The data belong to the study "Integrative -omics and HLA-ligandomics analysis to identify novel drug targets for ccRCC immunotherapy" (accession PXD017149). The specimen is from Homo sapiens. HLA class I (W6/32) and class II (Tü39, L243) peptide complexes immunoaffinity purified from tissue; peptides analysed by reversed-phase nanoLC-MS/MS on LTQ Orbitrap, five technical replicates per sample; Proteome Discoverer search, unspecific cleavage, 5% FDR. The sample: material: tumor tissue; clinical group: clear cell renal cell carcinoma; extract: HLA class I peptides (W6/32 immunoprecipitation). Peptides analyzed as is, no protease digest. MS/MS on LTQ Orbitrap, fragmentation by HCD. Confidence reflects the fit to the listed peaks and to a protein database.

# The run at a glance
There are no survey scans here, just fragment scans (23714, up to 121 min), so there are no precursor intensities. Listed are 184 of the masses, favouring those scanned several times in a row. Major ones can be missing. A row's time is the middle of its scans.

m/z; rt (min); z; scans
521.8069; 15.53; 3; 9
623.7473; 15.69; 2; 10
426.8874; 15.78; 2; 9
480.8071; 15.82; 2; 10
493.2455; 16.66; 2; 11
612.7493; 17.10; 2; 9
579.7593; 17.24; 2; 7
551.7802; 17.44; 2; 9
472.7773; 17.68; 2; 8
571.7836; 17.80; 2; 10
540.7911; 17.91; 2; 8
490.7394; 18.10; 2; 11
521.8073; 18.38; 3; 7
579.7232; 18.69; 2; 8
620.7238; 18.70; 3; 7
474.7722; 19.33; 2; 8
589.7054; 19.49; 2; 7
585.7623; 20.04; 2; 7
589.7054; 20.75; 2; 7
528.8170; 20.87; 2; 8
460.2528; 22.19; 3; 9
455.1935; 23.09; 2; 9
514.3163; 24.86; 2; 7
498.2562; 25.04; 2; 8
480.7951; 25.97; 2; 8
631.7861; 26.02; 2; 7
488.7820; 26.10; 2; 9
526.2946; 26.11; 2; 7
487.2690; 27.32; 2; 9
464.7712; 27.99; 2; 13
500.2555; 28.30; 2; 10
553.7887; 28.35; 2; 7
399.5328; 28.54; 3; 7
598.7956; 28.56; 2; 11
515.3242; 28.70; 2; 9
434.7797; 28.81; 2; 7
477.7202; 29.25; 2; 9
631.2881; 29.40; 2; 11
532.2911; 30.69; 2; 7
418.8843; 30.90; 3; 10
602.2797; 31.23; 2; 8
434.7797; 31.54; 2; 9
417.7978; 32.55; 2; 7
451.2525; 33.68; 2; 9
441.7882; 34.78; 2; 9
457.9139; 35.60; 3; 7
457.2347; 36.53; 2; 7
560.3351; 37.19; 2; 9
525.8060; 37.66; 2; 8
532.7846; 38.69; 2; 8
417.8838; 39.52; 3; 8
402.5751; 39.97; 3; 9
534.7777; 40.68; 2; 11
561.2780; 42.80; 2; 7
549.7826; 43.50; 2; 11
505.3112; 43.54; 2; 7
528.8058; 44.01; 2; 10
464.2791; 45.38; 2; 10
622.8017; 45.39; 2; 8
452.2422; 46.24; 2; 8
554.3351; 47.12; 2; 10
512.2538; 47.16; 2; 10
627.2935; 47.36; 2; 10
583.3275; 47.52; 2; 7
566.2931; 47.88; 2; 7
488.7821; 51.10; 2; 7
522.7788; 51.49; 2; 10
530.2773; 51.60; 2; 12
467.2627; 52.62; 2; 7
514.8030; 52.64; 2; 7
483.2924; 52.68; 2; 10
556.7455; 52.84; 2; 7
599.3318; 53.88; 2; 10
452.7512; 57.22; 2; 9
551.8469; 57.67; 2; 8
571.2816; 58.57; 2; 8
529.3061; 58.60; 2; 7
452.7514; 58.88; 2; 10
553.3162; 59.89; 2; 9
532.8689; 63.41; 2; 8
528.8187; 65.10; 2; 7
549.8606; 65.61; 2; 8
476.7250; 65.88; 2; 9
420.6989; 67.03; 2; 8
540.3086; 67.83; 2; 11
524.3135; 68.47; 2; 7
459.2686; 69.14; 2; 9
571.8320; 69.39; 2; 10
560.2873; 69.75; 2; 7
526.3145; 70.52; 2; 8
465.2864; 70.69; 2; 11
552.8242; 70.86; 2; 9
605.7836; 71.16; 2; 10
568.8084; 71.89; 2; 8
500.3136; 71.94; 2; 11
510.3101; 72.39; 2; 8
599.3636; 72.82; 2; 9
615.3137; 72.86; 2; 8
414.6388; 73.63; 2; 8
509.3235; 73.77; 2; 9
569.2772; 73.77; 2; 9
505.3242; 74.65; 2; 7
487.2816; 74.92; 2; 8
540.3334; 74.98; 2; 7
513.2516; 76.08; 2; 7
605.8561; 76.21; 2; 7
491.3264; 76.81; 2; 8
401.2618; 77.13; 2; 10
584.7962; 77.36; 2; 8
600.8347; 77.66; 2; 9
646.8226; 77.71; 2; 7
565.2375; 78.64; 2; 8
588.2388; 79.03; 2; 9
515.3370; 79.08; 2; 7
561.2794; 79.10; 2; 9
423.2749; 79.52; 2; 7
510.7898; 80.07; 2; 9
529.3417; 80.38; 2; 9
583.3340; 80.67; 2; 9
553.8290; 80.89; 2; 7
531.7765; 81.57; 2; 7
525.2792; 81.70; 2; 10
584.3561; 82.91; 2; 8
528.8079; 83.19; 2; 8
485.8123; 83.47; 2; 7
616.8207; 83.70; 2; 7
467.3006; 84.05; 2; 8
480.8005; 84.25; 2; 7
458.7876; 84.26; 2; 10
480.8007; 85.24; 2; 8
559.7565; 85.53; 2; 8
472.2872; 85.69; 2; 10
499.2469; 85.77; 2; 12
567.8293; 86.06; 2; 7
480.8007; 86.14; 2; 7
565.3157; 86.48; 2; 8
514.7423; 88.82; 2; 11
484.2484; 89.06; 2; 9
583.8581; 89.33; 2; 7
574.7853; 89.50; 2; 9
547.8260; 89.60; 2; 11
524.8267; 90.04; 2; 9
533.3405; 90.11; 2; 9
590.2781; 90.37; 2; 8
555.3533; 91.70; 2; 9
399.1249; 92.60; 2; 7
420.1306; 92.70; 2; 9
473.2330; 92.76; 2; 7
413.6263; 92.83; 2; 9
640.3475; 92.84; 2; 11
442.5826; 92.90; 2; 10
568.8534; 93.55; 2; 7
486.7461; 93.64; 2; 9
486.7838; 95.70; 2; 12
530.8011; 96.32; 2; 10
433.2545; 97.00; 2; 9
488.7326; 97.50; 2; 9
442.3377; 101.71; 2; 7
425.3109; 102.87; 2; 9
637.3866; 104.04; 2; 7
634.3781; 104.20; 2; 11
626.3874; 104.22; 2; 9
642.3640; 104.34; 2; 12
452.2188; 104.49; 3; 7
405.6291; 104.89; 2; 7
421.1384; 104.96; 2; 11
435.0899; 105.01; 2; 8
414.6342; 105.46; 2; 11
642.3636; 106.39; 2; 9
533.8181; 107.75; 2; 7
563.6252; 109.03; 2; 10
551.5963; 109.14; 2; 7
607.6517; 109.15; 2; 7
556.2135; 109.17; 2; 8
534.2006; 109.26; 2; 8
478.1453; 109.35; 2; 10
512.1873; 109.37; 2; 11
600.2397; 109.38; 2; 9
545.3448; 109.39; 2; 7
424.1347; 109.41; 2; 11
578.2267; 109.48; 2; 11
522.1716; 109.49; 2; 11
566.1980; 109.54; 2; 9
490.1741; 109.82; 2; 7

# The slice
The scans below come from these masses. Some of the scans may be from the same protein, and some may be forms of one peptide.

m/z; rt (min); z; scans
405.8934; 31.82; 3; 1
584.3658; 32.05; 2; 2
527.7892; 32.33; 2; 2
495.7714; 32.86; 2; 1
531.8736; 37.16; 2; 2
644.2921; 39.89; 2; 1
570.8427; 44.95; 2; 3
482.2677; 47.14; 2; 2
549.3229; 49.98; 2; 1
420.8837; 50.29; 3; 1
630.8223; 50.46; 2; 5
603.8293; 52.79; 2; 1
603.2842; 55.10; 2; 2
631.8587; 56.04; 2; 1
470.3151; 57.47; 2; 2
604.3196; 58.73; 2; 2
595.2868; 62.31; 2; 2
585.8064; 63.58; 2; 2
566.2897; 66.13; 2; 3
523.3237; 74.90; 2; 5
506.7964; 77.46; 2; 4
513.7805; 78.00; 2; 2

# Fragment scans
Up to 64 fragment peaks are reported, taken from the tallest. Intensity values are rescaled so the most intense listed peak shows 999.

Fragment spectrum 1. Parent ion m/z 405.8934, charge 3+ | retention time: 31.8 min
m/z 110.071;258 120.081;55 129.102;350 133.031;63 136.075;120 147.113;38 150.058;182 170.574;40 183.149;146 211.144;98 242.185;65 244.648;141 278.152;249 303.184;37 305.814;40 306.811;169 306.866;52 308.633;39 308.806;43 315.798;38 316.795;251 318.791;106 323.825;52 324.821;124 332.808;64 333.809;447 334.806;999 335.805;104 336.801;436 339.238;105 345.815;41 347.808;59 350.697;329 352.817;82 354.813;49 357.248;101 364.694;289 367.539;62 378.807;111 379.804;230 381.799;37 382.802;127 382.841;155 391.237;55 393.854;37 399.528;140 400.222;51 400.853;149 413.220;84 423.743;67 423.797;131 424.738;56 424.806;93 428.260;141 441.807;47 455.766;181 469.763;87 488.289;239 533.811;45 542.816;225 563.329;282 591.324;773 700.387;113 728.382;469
Annotated peaks: imm H 110.071, imm Y 136.075, y1 150.058, y4^2+ 244.648, y2 278.152, internal-PLK 339.238, b6^2+ 364.694, y3 391.237, b7^2+ 413.220, b4 428.260, b8^2+ 469.763, y4 488.289, b9^2+ 533.811, a5 563.329, b5 591.324, a6 700.387, b6 728.382
Best hit: SRLAYHPLKM
Estimated probability: 0.99

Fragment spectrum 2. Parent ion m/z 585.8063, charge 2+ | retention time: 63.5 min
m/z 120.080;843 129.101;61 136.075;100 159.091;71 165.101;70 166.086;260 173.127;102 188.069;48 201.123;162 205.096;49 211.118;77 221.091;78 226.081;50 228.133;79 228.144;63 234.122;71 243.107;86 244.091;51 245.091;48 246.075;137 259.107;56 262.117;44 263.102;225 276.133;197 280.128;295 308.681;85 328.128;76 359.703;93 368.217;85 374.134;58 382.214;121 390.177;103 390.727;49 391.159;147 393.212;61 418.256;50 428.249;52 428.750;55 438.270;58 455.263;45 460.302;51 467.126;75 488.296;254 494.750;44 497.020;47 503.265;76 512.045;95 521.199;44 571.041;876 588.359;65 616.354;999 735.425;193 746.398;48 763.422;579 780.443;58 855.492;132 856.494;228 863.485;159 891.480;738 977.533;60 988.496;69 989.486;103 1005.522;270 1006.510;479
Annotated peaks: imm F 120.080, y1 166.086, b2-17 211.118, b2 228.144, internal-QN 243.107, y2-18 262.117, y2-17 263.102, internal-FQ 276.133, y2 280.128, b5^2+ 308.681, b6^2+ 382.214, y3-18 390.177, y3-17 391.159, a4 460.302, b4 488.296, b8-17^2+ 494.750, b8^2+ 503.265, a5 588.359, b5 616.354, a6 735.425, b6-17 746.398, b6 763.422, a7 863.485, b7 891.480, a8 977.533, b8-17 988.496, b8 1005.522
Best hit: ARIFQFQNF
Estimated probability: 0.99

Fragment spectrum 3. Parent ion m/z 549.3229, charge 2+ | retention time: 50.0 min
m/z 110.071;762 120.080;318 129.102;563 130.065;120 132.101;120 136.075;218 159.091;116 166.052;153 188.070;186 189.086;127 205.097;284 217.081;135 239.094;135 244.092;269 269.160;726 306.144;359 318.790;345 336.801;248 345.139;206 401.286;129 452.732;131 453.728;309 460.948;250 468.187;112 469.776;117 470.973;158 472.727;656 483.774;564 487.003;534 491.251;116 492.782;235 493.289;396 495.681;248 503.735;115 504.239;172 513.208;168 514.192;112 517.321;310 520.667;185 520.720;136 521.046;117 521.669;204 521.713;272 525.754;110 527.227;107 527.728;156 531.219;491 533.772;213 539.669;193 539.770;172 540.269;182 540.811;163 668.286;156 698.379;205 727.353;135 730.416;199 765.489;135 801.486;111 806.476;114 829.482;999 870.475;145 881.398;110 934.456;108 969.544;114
Annotated peaks: imm H 110.071, y1 132.101, y2 269.160, b8^2+ 483.774, p-64^2+ 517.321, p-17^2+ 540.811, b6 730.416, b7-64 765.489, a7 801.486, y7-64 806.476, b7 829.482, y7 870.475, y8 969.544
Best hit: KVM[Oxidation]ELLVHL
Estimated probability: 0.99

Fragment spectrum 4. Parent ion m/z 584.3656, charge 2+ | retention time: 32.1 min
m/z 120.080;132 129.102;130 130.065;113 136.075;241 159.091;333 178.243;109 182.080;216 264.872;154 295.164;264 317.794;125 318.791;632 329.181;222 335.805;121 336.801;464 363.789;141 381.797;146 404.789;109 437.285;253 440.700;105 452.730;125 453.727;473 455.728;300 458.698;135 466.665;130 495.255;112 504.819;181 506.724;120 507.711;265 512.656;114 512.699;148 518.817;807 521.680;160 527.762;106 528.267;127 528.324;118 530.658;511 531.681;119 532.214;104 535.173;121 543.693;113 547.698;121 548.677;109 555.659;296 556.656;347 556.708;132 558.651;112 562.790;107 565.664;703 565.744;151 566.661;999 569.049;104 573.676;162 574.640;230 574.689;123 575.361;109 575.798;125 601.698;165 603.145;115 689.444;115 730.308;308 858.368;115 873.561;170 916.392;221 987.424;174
Annotated peaks: imm Y 136.075, y2 295.164, b7^2+ 437.285, b8^2+ 518.817, p-18^2+ 575.361, b5 689.444, b7 873.561
Best hit: RLYKKALYL
Estimated probability: 0.75

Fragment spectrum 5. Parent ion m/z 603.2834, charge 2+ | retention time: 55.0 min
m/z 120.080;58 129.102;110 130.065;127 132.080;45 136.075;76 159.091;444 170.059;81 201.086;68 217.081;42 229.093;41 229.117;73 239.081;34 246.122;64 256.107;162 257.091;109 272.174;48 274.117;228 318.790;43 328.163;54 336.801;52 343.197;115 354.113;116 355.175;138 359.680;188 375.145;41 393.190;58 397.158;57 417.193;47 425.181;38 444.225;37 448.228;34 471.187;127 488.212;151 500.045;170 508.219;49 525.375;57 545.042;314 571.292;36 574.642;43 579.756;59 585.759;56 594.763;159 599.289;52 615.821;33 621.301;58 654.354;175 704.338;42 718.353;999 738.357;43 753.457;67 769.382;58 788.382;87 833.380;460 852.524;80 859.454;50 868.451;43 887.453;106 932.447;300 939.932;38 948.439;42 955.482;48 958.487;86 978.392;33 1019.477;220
Annotated peaks: imm W 159.091, internal-LD 229.117, a2 246.122, b2-18 256.107, b2 274.117, b3-18 355.175, y6^2+ 359.680, y3 393.190, y7^2+ 417.193, b4 488.212, y4 508.219, y5 621.301, y6-64 654.354, y6 718.353, y7-64 769.382, y7 833.380, y8-64 868.451, y8 932.447, y9-64 955.482, y9 1019.477
Best hit: WSVDPLDRAM[Oxidation]
Estimated probability: 0.99

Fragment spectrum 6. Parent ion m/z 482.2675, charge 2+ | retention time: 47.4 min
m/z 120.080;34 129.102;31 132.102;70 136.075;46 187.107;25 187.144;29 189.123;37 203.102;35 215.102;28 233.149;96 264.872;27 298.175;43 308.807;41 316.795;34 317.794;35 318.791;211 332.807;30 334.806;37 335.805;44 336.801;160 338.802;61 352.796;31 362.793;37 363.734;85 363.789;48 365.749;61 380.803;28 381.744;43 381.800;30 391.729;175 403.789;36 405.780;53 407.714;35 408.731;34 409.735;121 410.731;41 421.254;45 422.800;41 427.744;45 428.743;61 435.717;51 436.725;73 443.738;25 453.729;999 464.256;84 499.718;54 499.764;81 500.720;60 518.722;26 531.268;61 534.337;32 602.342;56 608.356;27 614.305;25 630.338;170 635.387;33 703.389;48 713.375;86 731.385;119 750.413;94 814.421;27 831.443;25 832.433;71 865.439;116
Annotated peaks: y1 132.102, y2 233.149, b8-18^2+ 407.714, b5 531.268, a6 602.342, b6 630.338, a7 703.389, b7-18 713.375, b7 731.385, b8-18 814.421, b8 832.433
Best hit: GRCTLVTTL
Estimated probability: 0.99

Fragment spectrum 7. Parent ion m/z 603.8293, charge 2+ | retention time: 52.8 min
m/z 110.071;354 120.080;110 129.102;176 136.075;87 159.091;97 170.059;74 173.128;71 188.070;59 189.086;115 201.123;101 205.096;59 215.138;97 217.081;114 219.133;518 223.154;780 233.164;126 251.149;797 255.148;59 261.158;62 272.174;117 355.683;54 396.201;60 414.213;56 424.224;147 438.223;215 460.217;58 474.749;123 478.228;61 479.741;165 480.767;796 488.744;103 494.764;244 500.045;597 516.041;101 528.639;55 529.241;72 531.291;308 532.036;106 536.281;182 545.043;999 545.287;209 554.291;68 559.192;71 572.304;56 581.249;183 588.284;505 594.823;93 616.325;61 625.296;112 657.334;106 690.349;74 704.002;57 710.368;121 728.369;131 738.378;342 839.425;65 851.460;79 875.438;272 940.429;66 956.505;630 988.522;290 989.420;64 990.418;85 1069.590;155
Annotated peaks: imm H 110.071, imm F 120.080, imm Y 136.075, y2-18 201.123, internal-IT 215.138, y2 219.133, a2 223.154, internal-FI-28 233.164, b2 251.149, internal-FI 261.158, b6-18^2+ 355.683, b3-18 396.201, b3 414.213, b7^2+ 438.223, internal-YDKA 478.228, b8^2+ 494.764, b4 529.241, b9-18^2+ 536.281, b9^2+ 545.287, p-18^2+ 594.823, b5 657.334, b6 728.369, b7 875.438, y8 956.505, b8 988.522, y9 1069.590
Best hit: HIYDKAFITV
Estimated probability: 0.99

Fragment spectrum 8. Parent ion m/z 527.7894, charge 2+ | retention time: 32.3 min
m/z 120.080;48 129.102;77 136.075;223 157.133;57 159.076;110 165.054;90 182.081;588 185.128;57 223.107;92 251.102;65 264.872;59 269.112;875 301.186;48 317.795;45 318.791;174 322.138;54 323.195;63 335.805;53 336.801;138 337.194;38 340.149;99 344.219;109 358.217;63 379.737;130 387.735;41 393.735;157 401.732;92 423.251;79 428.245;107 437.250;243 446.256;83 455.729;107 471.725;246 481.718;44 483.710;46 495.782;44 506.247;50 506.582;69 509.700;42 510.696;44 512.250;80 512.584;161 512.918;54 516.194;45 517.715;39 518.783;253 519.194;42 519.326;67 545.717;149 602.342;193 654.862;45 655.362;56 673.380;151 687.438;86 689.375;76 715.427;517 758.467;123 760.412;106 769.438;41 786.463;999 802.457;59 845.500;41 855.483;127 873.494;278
Annotated peaks: imm Y 136.075, internal-LA-28 157.133, internal-AS 159.076, y1 182.081, internal-LA 185.128, y2-18 251.102, y2 269.112, y3-18 322.138, y3 340.149, b6^2+ 358.217, b7^2+ 393.735, b8-18^2+ 428.245, b8^2+ 437.250, p-18^2+ 518.783, b5 602.342, b6 715.427, a7 758.467, b7-17 769.438, b7 786.463, a8 845.500, b8-18 855.483, b8 873.494
Best hit: KRMSVLASY
Estimated probability: 0.99

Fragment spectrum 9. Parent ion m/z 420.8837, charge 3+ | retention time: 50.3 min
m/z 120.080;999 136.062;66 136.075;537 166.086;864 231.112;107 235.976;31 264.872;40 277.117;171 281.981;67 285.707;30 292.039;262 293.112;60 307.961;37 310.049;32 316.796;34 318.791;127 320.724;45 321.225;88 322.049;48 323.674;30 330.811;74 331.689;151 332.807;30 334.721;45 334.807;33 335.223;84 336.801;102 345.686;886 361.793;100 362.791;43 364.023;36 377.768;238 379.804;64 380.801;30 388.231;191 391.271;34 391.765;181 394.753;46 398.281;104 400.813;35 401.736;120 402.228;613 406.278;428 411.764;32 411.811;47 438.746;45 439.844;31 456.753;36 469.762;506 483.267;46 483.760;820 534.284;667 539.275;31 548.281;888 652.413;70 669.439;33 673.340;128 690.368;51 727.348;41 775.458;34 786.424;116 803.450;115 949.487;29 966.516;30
Annotated peaks: imm F 120.080, imm Y 136.075, y1 166.086, y2-18 277.117, internal-YE 293.112, b5^2+ 345.686, b6^2+ 402.228, b7^2+ 483.760, b8-18^2+ 539.275, b8^2+ 548.281, b5-17 673.340, b5 690.368, a6 775.458, b6-17 786.424, b6 803.450, b7-17 949.487, b7 966.516
Best hit: RRFTEIYEF
Estimated probability: 0.99

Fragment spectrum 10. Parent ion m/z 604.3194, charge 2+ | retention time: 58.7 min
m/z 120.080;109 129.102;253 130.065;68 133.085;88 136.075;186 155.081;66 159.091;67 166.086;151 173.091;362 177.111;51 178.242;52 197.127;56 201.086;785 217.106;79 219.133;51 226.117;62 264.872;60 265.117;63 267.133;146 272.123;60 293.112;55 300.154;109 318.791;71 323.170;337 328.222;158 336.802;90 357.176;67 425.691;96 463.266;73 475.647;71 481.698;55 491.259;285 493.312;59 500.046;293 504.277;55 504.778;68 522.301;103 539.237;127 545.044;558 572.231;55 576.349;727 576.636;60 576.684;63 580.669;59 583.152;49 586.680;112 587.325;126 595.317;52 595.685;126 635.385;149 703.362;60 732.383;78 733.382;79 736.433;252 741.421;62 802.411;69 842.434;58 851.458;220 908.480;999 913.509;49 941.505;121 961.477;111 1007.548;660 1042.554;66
Annotated peaks: imm F 120.080, y1 166.086, a2 173.091, b2 201.086, y2 267.133, internal-VGD 272.123, b3 300.154, b4 357.176, y9^2+ 504.277, y9^2+ 13C 504.778, y4 522.301, p-18^2+ 595.317, y5 635.385, y6 736.433, b8 842.434, y7 851.458, y8 908.480, a9 913.509, b9 941.505, y9 1007.548, b10 1042.554
Best hit: AEVGDTIRVTF
Estimated probability: 0.99

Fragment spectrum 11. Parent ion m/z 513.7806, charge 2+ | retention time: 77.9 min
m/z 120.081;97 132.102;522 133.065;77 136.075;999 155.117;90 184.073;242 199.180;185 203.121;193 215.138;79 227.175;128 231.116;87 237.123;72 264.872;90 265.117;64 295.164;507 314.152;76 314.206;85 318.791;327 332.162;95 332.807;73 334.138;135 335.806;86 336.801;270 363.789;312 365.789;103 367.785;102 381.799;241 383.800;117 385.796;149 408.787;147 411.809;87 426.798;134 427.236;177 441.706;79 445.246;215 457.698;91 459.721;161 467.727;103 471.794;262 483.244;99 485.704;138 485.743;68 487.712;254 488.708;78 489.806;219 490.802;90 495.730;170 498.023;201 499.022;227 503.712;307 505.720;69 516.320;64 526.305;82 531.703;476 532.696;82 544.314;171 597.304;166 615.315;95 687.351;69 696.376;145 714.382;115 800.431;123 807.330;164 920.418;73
Annotated peaks: y1 132.102, imm Y 136.075, a2 203.121, b2 231.116, y2 295.164, b3-18 314.152, internal-TLV 314.206, b3 332.162, b4-18 427.236, b4 445.246, y4 483.244, a5 516.320, b5-18 526.305, b5 544.314, b7-18 714.382
Best hit: VMTLVSTYL
Estimated probability: 0.99

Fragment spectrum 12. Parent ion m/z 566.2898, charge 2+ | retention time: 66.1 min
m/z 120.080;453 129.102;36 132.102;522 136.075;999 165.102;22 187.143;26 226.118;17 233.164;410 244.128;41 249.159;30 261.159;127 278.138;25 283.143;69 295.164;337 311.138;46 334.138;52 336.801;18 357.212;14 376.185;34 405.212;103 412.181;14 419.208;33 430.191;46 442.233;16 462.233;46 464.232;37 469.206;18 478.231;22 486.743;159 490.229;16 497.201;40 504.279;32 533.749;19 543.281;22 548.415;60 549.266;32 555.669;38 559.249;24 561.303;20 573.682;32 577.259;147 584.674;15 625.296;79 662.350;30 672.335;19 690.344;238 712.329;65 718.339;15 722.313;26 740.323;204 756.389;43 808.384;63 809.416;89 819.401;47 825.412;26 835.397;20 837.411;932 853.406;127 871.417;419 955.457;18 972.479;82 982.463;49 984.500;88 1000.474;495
Annotated peaks: imm F 120.080, y1 132.102, imm Y 136.075, a2 233.164, b4-17^2+ 244.128, b2 261.159, internal-FY-28 283.143, y2 295.164, internal-FY 311.138, internal-GEF 334.138, internal-LDK 357.212, b3 376.185, b7^2+ 419.208, internal-DKGE 430.191, y3 442.233, internal-KGEF 462.233, internal-GEFY 497.201, b4 504.279, b5 561.303, a6 662.350, b6-18 672.335, b6 690.344, y6 756.389, a7 809.416, b7-18 819.401, b7 837.411, y7-18 853.406, y7 871.417, a8 972.479, b8-18 982.463, y8 984.500, b8 1000.474
Best hit: FLDKGEFYI
Estimated probability: 0.99

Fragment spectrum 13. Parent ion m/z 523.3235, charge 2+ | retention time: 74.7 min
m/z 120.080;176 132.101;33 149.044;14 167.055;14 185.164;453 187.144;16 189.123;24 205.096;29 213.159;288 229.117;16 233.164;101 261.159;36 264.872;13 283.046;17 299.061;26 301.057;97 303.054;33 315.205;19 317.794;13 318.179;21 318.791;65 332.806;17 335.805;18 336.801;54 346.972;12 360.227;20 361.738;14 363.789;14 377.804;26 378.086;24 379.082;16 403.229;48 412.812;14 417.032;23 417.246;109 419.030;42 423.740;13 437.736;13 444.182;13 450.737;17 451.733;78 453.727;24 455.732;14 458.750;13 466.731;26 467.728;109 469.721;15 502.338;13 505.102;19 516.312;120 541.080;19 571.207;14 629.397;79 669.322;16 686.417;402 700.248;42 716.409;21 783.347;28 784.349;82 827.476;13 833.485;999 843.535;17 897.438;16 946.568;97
Annotated peaks: imm F 120.080, a2 185.164, internal-FG 205.096, b2 213.159, y2-18 229.117, internal-LF-28 233.164, internal-LF 261.159, y5^2+ 315.205, internal-LFG 318.179, b3 360.227, y3 403.229, b4 417.246, y4 516.312, y5 629.397, y6 686.417, y7 833.485, y8 946.568
Best hit: VLFGLLREV
Estimated probability: 0.99

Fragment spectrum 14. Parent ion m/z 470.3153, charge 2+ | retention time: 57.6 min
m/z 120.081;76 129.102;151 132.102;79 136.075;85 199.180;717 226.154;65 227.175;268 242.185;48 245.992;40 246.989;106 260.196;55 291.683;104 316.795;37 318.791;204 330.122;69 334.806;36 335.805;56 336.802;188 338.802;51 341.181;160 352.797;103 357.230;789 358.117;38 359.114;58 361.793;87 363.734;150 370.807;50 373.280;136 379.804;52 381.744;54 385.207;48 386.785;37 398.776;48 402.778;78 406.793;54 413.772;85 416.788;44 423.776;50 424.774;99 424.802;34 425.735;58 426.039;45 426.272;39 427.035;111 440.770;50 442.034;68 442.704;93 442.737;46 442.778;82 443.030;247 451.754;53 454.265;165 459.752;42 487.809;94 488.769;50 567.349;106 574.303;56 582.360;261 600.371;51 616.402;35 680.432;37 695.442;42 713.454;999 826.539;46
Annotated peaks: y1 132.102, a2 199.180, internal-PK 226.154, b2 227.175, y2-18 242.185, y2 260.196, internal-PKD 341.181, y6^2+ 357.230, y3 373.280, y7^2+ 413.772, internal-LPKD 454.265, b5 567.349, internal-PKDIK 582.360, y5 616.402, b6 680.432, y6-18 695.442, y6 713.454, y7 826.539
Best hit: LLPKDIKL
Estimated probability: 0.99

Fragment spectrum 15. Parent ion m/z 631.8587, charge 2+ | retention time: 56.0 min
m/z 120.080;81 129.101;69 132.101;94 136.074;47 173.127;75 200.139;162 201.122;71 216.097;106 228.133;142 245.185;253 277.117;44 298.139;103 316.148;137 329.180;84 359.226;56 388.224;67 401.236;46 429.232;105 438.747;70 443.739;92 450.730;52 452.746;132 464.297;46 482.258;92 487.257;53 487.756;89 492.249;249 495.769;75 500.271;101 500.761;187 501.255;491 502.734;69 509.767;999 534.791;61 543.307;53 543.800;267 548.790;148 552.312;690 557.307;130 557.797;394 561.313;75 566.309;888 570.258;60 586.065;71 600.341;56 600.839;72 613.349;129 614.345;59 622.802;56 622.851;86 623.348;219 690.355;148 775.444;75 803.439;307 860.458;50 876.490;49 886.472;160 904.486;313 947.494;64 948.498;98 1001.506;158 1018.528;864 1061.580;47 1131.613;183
Annotated peaks: imm F 120.080, y1 132.101, internal-NL-28 200.139, internal-TN 216.097, internal-NL 228.133, y2 245.185, internal-FE 277.117, internal-LTN 329.180, y3 359.226, b7-18^2+ 443.739, b7^2+ 452.746, b8-18^2+ 500.761, b8-17^2+ 501.255, b8^2+ 509.767, b4-18 543.307, b9-18^2+ 557.307, b9-17^2+ 557.797, b4 561.313, b9^2+ 566.309, p-18^2+ 622.851, p-17^2+ 623.348, b5 690.355, a6 775.444, b6 803.439, a7 876.490, b7-18 886.472, b7 904.486, b8-17 1001.506, b8 1018.528, b9 1131.613
Best hit: KRFEELTNLI
Estimated probability: 0.99

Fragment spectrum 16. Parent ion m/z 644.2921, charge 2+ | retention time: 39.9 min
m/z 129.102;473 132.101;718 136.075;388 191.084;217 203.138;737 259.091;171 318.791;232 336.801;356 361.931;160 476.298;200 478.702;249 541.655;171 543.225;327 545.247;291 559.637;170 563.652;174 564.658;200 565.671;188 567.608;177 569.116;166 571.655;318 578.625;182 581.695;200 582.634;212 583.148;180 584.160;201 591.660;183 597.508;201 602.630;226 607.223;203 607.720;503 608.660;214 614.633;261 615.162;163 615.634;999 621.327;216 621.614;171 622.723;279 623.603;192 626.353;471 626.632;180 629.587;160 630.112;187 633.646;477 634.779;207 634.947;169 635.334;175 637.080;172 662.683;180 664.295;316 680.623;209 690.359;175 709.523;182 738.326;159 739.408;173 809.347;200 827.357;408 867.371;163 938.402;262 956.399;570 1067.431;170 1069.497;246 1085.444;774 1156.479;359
Annotated peaks: y1 132.101, imm Y 136.075, a2 191.084, y2 203.138, b8^2+ 478.702, b9^2+ 543.225, b6 664.295, b7-18 809.347, b7 827.357, b8 956.399, b9-18 1067.431, y9 1069.497, b9 1085.444, b10 1156.479
Best hit: SMKETSYEEAL
Estimated probability: 0.99

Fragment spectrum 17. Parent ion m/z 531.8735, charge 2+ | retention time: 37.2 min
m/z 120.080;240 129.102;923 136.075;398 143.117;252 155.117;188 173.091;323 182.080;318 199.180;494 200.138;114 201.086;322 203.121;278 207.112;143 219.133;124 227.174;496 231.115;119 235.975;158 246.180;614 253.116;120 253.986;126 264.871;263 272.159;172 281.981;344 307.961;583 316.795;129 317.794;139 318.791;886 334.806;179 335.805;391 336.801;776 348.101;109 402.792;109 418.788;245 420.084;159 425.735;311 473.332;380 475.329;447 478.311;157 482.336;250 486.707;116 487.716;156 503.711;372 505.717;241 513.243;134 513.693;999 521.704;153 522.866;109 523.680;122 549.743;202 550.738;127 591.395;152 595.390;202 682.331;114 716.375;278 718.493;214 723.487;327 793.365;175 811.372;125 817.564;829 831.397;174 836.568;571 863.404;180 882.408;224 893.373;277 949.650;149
Annotated peaks: a2 199.180, b2 227.174, y2 246.180, y7^2+ 418.788, b8^2+ 473.332, y8^2+ 475.329, internal-KHLV 478.311, p-18^2+ 522.866, y5 595.390, b6 718.493, y6 723.487, b7 817.564, y7 836.568, y8 949.650
Best hit: ILIKHLVKV
Estimated probability: 0.99

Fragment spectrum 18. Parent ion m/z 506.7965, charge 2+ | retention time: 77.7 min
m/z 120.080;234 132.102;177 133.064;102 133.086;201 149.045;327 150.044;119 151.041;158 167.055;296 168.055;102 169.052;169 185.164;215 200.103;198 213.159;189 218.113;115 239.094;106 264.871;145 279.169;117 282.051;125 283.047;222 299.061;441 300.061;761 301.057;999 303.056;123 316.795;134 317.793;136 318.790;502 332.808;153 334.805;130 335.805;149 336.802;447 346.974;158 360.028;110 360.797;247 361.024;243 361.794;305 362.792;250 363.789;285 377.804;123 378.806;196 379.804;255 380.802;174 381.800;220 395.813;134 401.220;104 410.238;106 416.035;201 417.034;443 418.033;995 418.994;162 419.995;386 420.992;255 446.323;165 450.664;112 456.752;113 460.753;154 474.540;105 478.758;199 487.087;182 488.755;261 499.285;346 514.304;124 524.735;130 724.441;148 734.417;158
Annotated peaks: a2 185.164, y2-18 200.103, b2 213.159, y2 218.113, b4 401.220, y5 499.285, b5 514.304, b7 724.441
Best hit: VLMGLPLAQA
Estimated probability: 0.90

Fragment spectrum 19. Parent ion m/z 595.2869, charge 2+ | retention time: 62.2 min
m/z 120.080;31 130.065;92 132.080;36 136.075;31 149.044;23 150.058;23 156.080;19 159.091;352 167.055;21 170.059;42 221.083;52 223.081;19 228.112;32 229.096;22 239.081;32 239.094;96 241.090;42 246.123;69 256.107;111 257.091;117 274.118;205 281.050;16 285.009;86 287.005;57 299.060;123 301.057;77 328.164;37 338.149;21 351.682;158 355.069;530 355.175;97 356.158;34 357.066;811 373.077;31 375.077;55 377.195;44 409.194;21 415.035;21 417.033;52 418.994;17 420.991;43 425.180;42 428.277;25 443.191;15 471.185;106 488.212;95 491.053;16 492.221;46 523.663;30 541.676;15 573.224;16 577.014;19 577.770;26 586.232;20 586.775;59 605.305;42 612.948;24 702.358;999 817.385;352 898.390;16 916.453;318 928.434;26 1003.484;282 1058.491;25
Against scan 5, the neutral mass is about 15.99 Da lighter. Shared peaks include scan 5's b2 and b4. Shifted by that mass, divided by the ion's charge: scan 5's y3 to 377.195, y4 to 492.221, y5 to 605.305, y6 to 702.358, y6^2+ to 351.682.
Annotated peaks: y1 150.058, imm W 159.091, a2 246.123, b2-18 256.107, b2 274.118, y6^2+ 351.682, b3-18 355.175, y3 377.195, y7^2+ 409.194, b4 488.212, y4 492.221, p-17^2+ 586.775, y5 605.305, y6 702.358, y7 817.385, y8 916.453, y9 1003.484
Best hit: WSVDPLDRAM
Estimated probability: 0.99

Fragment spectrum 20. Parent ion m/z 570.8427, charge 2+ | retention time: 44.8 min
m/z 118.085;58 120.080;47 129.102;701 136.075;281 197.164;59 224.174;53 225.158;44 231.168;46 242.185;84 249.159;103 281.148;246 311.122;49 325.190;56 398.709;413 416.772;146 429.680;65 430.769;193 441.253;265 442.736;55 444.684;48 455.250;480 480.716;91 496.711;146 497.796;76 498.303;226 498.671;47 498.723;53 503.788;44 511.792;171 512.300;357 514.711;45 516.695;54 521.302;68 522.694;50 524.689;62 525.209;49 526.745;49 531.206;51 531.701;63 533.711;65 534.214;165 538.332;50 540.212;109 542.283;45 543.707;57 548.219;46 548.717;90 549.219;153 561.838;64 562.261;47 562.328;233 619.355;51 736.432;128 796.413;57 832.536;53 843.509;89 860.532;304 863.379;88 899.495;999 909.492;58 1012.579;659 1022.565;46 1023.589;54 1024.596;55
Annotated peaks: y1 118.085, imm Y 136.075, b2-18 224.174, b2-17 225.158, b2 242.185, y2 281.148, b7^2+ 430.769, b8-17^2+ 503.788, b8^2+ 512.300, p-18^2+ 561.838, p-17^2+ 562.328, y6 736.432, a7 832.536, b7-17 843.509, b7 860.532, y7 899.495, y8 1012.579, b8 1023.589, b8 13C 1024.596
Best hit: KLYSRLVYV
Estimated probability: 0.99

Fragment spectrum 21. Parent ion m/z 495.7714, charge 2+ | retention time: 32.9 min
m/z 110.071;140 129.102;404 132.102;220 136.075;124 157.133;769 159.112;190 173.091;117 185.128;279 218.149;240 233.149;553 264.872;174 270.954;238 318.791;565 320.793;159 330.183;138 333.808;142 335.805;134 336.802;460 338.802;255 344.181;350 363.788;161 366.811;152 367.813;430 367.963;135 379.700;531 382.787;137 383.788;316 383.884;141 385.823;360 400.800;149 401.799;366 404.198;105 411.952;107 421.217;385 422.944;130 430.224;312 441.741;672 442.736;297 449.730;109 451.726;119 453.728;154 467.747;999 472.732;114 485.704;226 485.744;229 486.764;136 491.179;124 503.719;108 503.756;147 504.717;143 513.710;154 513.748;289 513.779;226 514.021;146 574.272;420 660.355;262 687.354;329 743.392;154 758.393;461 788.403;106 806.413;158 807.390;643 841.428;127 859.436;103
Annotated peaks: imm H 110.071, y1 132.102, a2 157.133, b2 185.128, y2 233.149, b6^2+ 344.181, b7^2+ 379.700, b8-18^2+ 421.217, b8^2+ 430.224, p-18^2+ 486.764, b5 574.272, b6 687.354, b7 758.393, y7-18 788.403, y7 806.413, b8-18 841.428, b8 859.436
Best hit: ALHDHLATI
Estimated probability: 0.99

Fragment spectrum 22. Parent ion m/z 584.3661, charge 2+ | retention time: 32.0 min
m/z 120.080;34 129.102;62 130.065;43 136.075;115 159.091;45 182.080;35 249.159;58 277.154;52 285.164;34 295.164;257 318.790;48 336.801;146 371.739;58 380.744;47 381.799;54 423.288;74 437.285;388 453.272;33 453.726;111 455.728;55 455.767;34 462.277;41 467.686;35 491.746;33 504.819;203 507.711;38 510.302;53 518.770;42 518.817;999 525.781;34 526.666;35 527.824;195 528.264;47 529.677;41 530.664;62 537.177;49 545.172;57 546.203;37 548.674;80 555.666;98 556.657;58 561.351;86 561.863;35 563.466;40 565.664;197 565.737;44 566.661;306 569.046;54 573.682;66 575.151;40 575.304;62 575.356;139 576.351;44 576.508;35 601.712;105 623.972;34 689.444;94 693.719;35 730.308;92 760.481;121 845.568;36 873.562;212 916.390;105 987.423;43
Annotated peaks: imm Y 136.075, y2-18 277.154, y2 295.164, b6-18^2+ 371.739, b6^2+ 380.744, b7^2+ 437.285, b8-17^2+ 510.302, b8^2+ 518.817, b4 561.351, p-18^2+ 575.356, b5 689.444, b6 760.481, a7 845.568, b7 873.562
Best hit: RLYKKALYL
Estimated probability: 0.99

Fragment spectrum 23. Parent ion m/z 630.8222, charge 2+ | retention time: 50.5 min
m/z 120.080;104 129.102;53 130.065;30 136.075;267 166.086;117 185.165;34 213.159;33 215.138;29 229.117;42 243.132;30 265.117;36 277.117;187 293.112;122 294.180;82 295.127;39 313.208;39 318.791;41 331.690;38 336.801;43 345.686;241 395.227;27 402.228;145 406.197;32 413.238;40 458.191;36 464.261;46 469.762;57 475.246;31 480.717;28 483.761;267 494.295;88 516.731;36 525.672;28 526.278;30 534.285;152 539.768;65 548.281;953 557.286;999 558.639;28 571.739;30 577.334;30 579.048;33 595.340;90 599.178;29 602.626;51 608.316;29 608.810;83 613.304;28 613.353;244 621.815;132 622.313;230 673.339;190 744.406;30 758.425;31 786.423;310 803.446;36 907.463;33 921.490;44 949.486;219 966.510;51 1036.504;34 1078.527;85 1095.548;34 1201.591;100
The same neutral mass as scan 9, at another charge and at about the same time. Recurring here: that scan's b5^2+, b6, b6^2+, b7, b7^2+, b8^2+ and y1.
Annotated peaks: imm F 120.080, imm Y 136.075, y1 166.086, internal-EI-28 215.138, internal-EI 243.132, internal-YE-28 265.117, y2-18 277.117, internal-YE 293.112, y2 295.127, b2 313.208, b5^2+ 345.686, b6^2+ 402.228, internal-EIY 406.197, y3 458.191, b7-17^2+ 475.246, b7^2+ 483.761, b8-17^2+ 539.768, b8^2+ 548.281, p-18^2+ 621.815, p-17^2+ 622.313, b5-17 673.339, b6-17 786.423, b6 803.446, b7-17 949.486, b7 966.510, b8-17 1078.527, b8 1095.548
Best hit: RRFTEIYEF
Estimated probability: 0.99

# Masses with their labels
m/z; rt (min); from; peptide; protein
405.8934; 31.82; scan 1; SRLAYHPLKM; NIBAN2
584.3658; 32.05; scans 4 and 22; RLYKKALYL; CP
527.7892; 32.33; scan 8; KRMSVLASY; ATP13A1
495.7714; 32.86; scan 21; ALHDHLATI; GUCY1B1
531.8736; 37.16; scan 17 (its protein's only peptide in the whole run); ILIKHLVKV; ARHGAP42 (rests on one peptide)
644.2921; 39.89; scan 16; SMKETSYEEAL; RRBP1
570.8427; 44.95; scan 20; KLYSRLVYV; RASL11A
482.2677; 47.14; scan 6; GRCTLVTTL; ATP13A1
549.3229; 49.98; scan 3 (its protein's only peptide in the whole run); KVM[Oxidation]ELLVHL; ECPAS (rests on one peptide)
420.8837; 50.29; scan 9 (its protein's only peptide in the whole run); RRFTEIYEF; NCF1B (or a close relative) (rests on one peptide)
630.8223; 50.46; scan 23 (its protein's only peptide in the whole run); RRFTEIYEF; NCF1B (or a close relative) (rests on one peptide)
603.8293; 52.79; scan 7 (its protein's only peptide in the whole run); HIYDKAFITV; FLT1 (rests on one peptide)
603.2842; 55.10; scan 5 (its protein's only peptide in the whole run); WSVDPLDRAM[Oxidation]; GSN (rests on one peptide)
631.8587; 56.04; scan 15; KRFEELTNLI; EIF3CL (or a close relative)
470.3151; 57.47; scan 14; LLPKDIKL; RASL11A
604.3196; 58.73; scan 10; AEVGDTIRVTF; CP
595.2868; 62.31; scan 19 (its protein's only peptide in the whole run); WSVDPLDRAM; GSN (rests on one peptide)
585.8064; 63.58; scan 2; ARIFQFQNF; TSR1
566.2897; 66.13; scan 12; FLDKGEFYI; CP
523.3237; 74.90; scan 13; VLFGLLREV; DHX38
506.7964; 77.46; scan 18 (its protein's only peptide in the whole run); VLMGLPLAQA; LYNX1 (rests on one peptide)
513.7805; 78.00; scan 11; VMTLVSTYL; SSR3

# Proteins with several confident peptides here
- Scans 6 and 8: 2 peptides of Endoplasmic reticulum transmembrane helix translocase (ATP13A1, Q9HD20). These scans cover residues 631-639 and 977-985 of its 1204 residues.
- Scans 10, 12 and 22: 3 peptides of Ceruloplasmin (CP, P00450). These scans cover residues 65-73, 455-465 and 767-775 of its 1065 residues. Scan 4 may belong here too.
- Scans 14 and 20: 2 peptides of Ras-like protein family member 11A (RASL11A, Q6T310). These scans cover residues 23-30 and 62-70 of its 242 residues.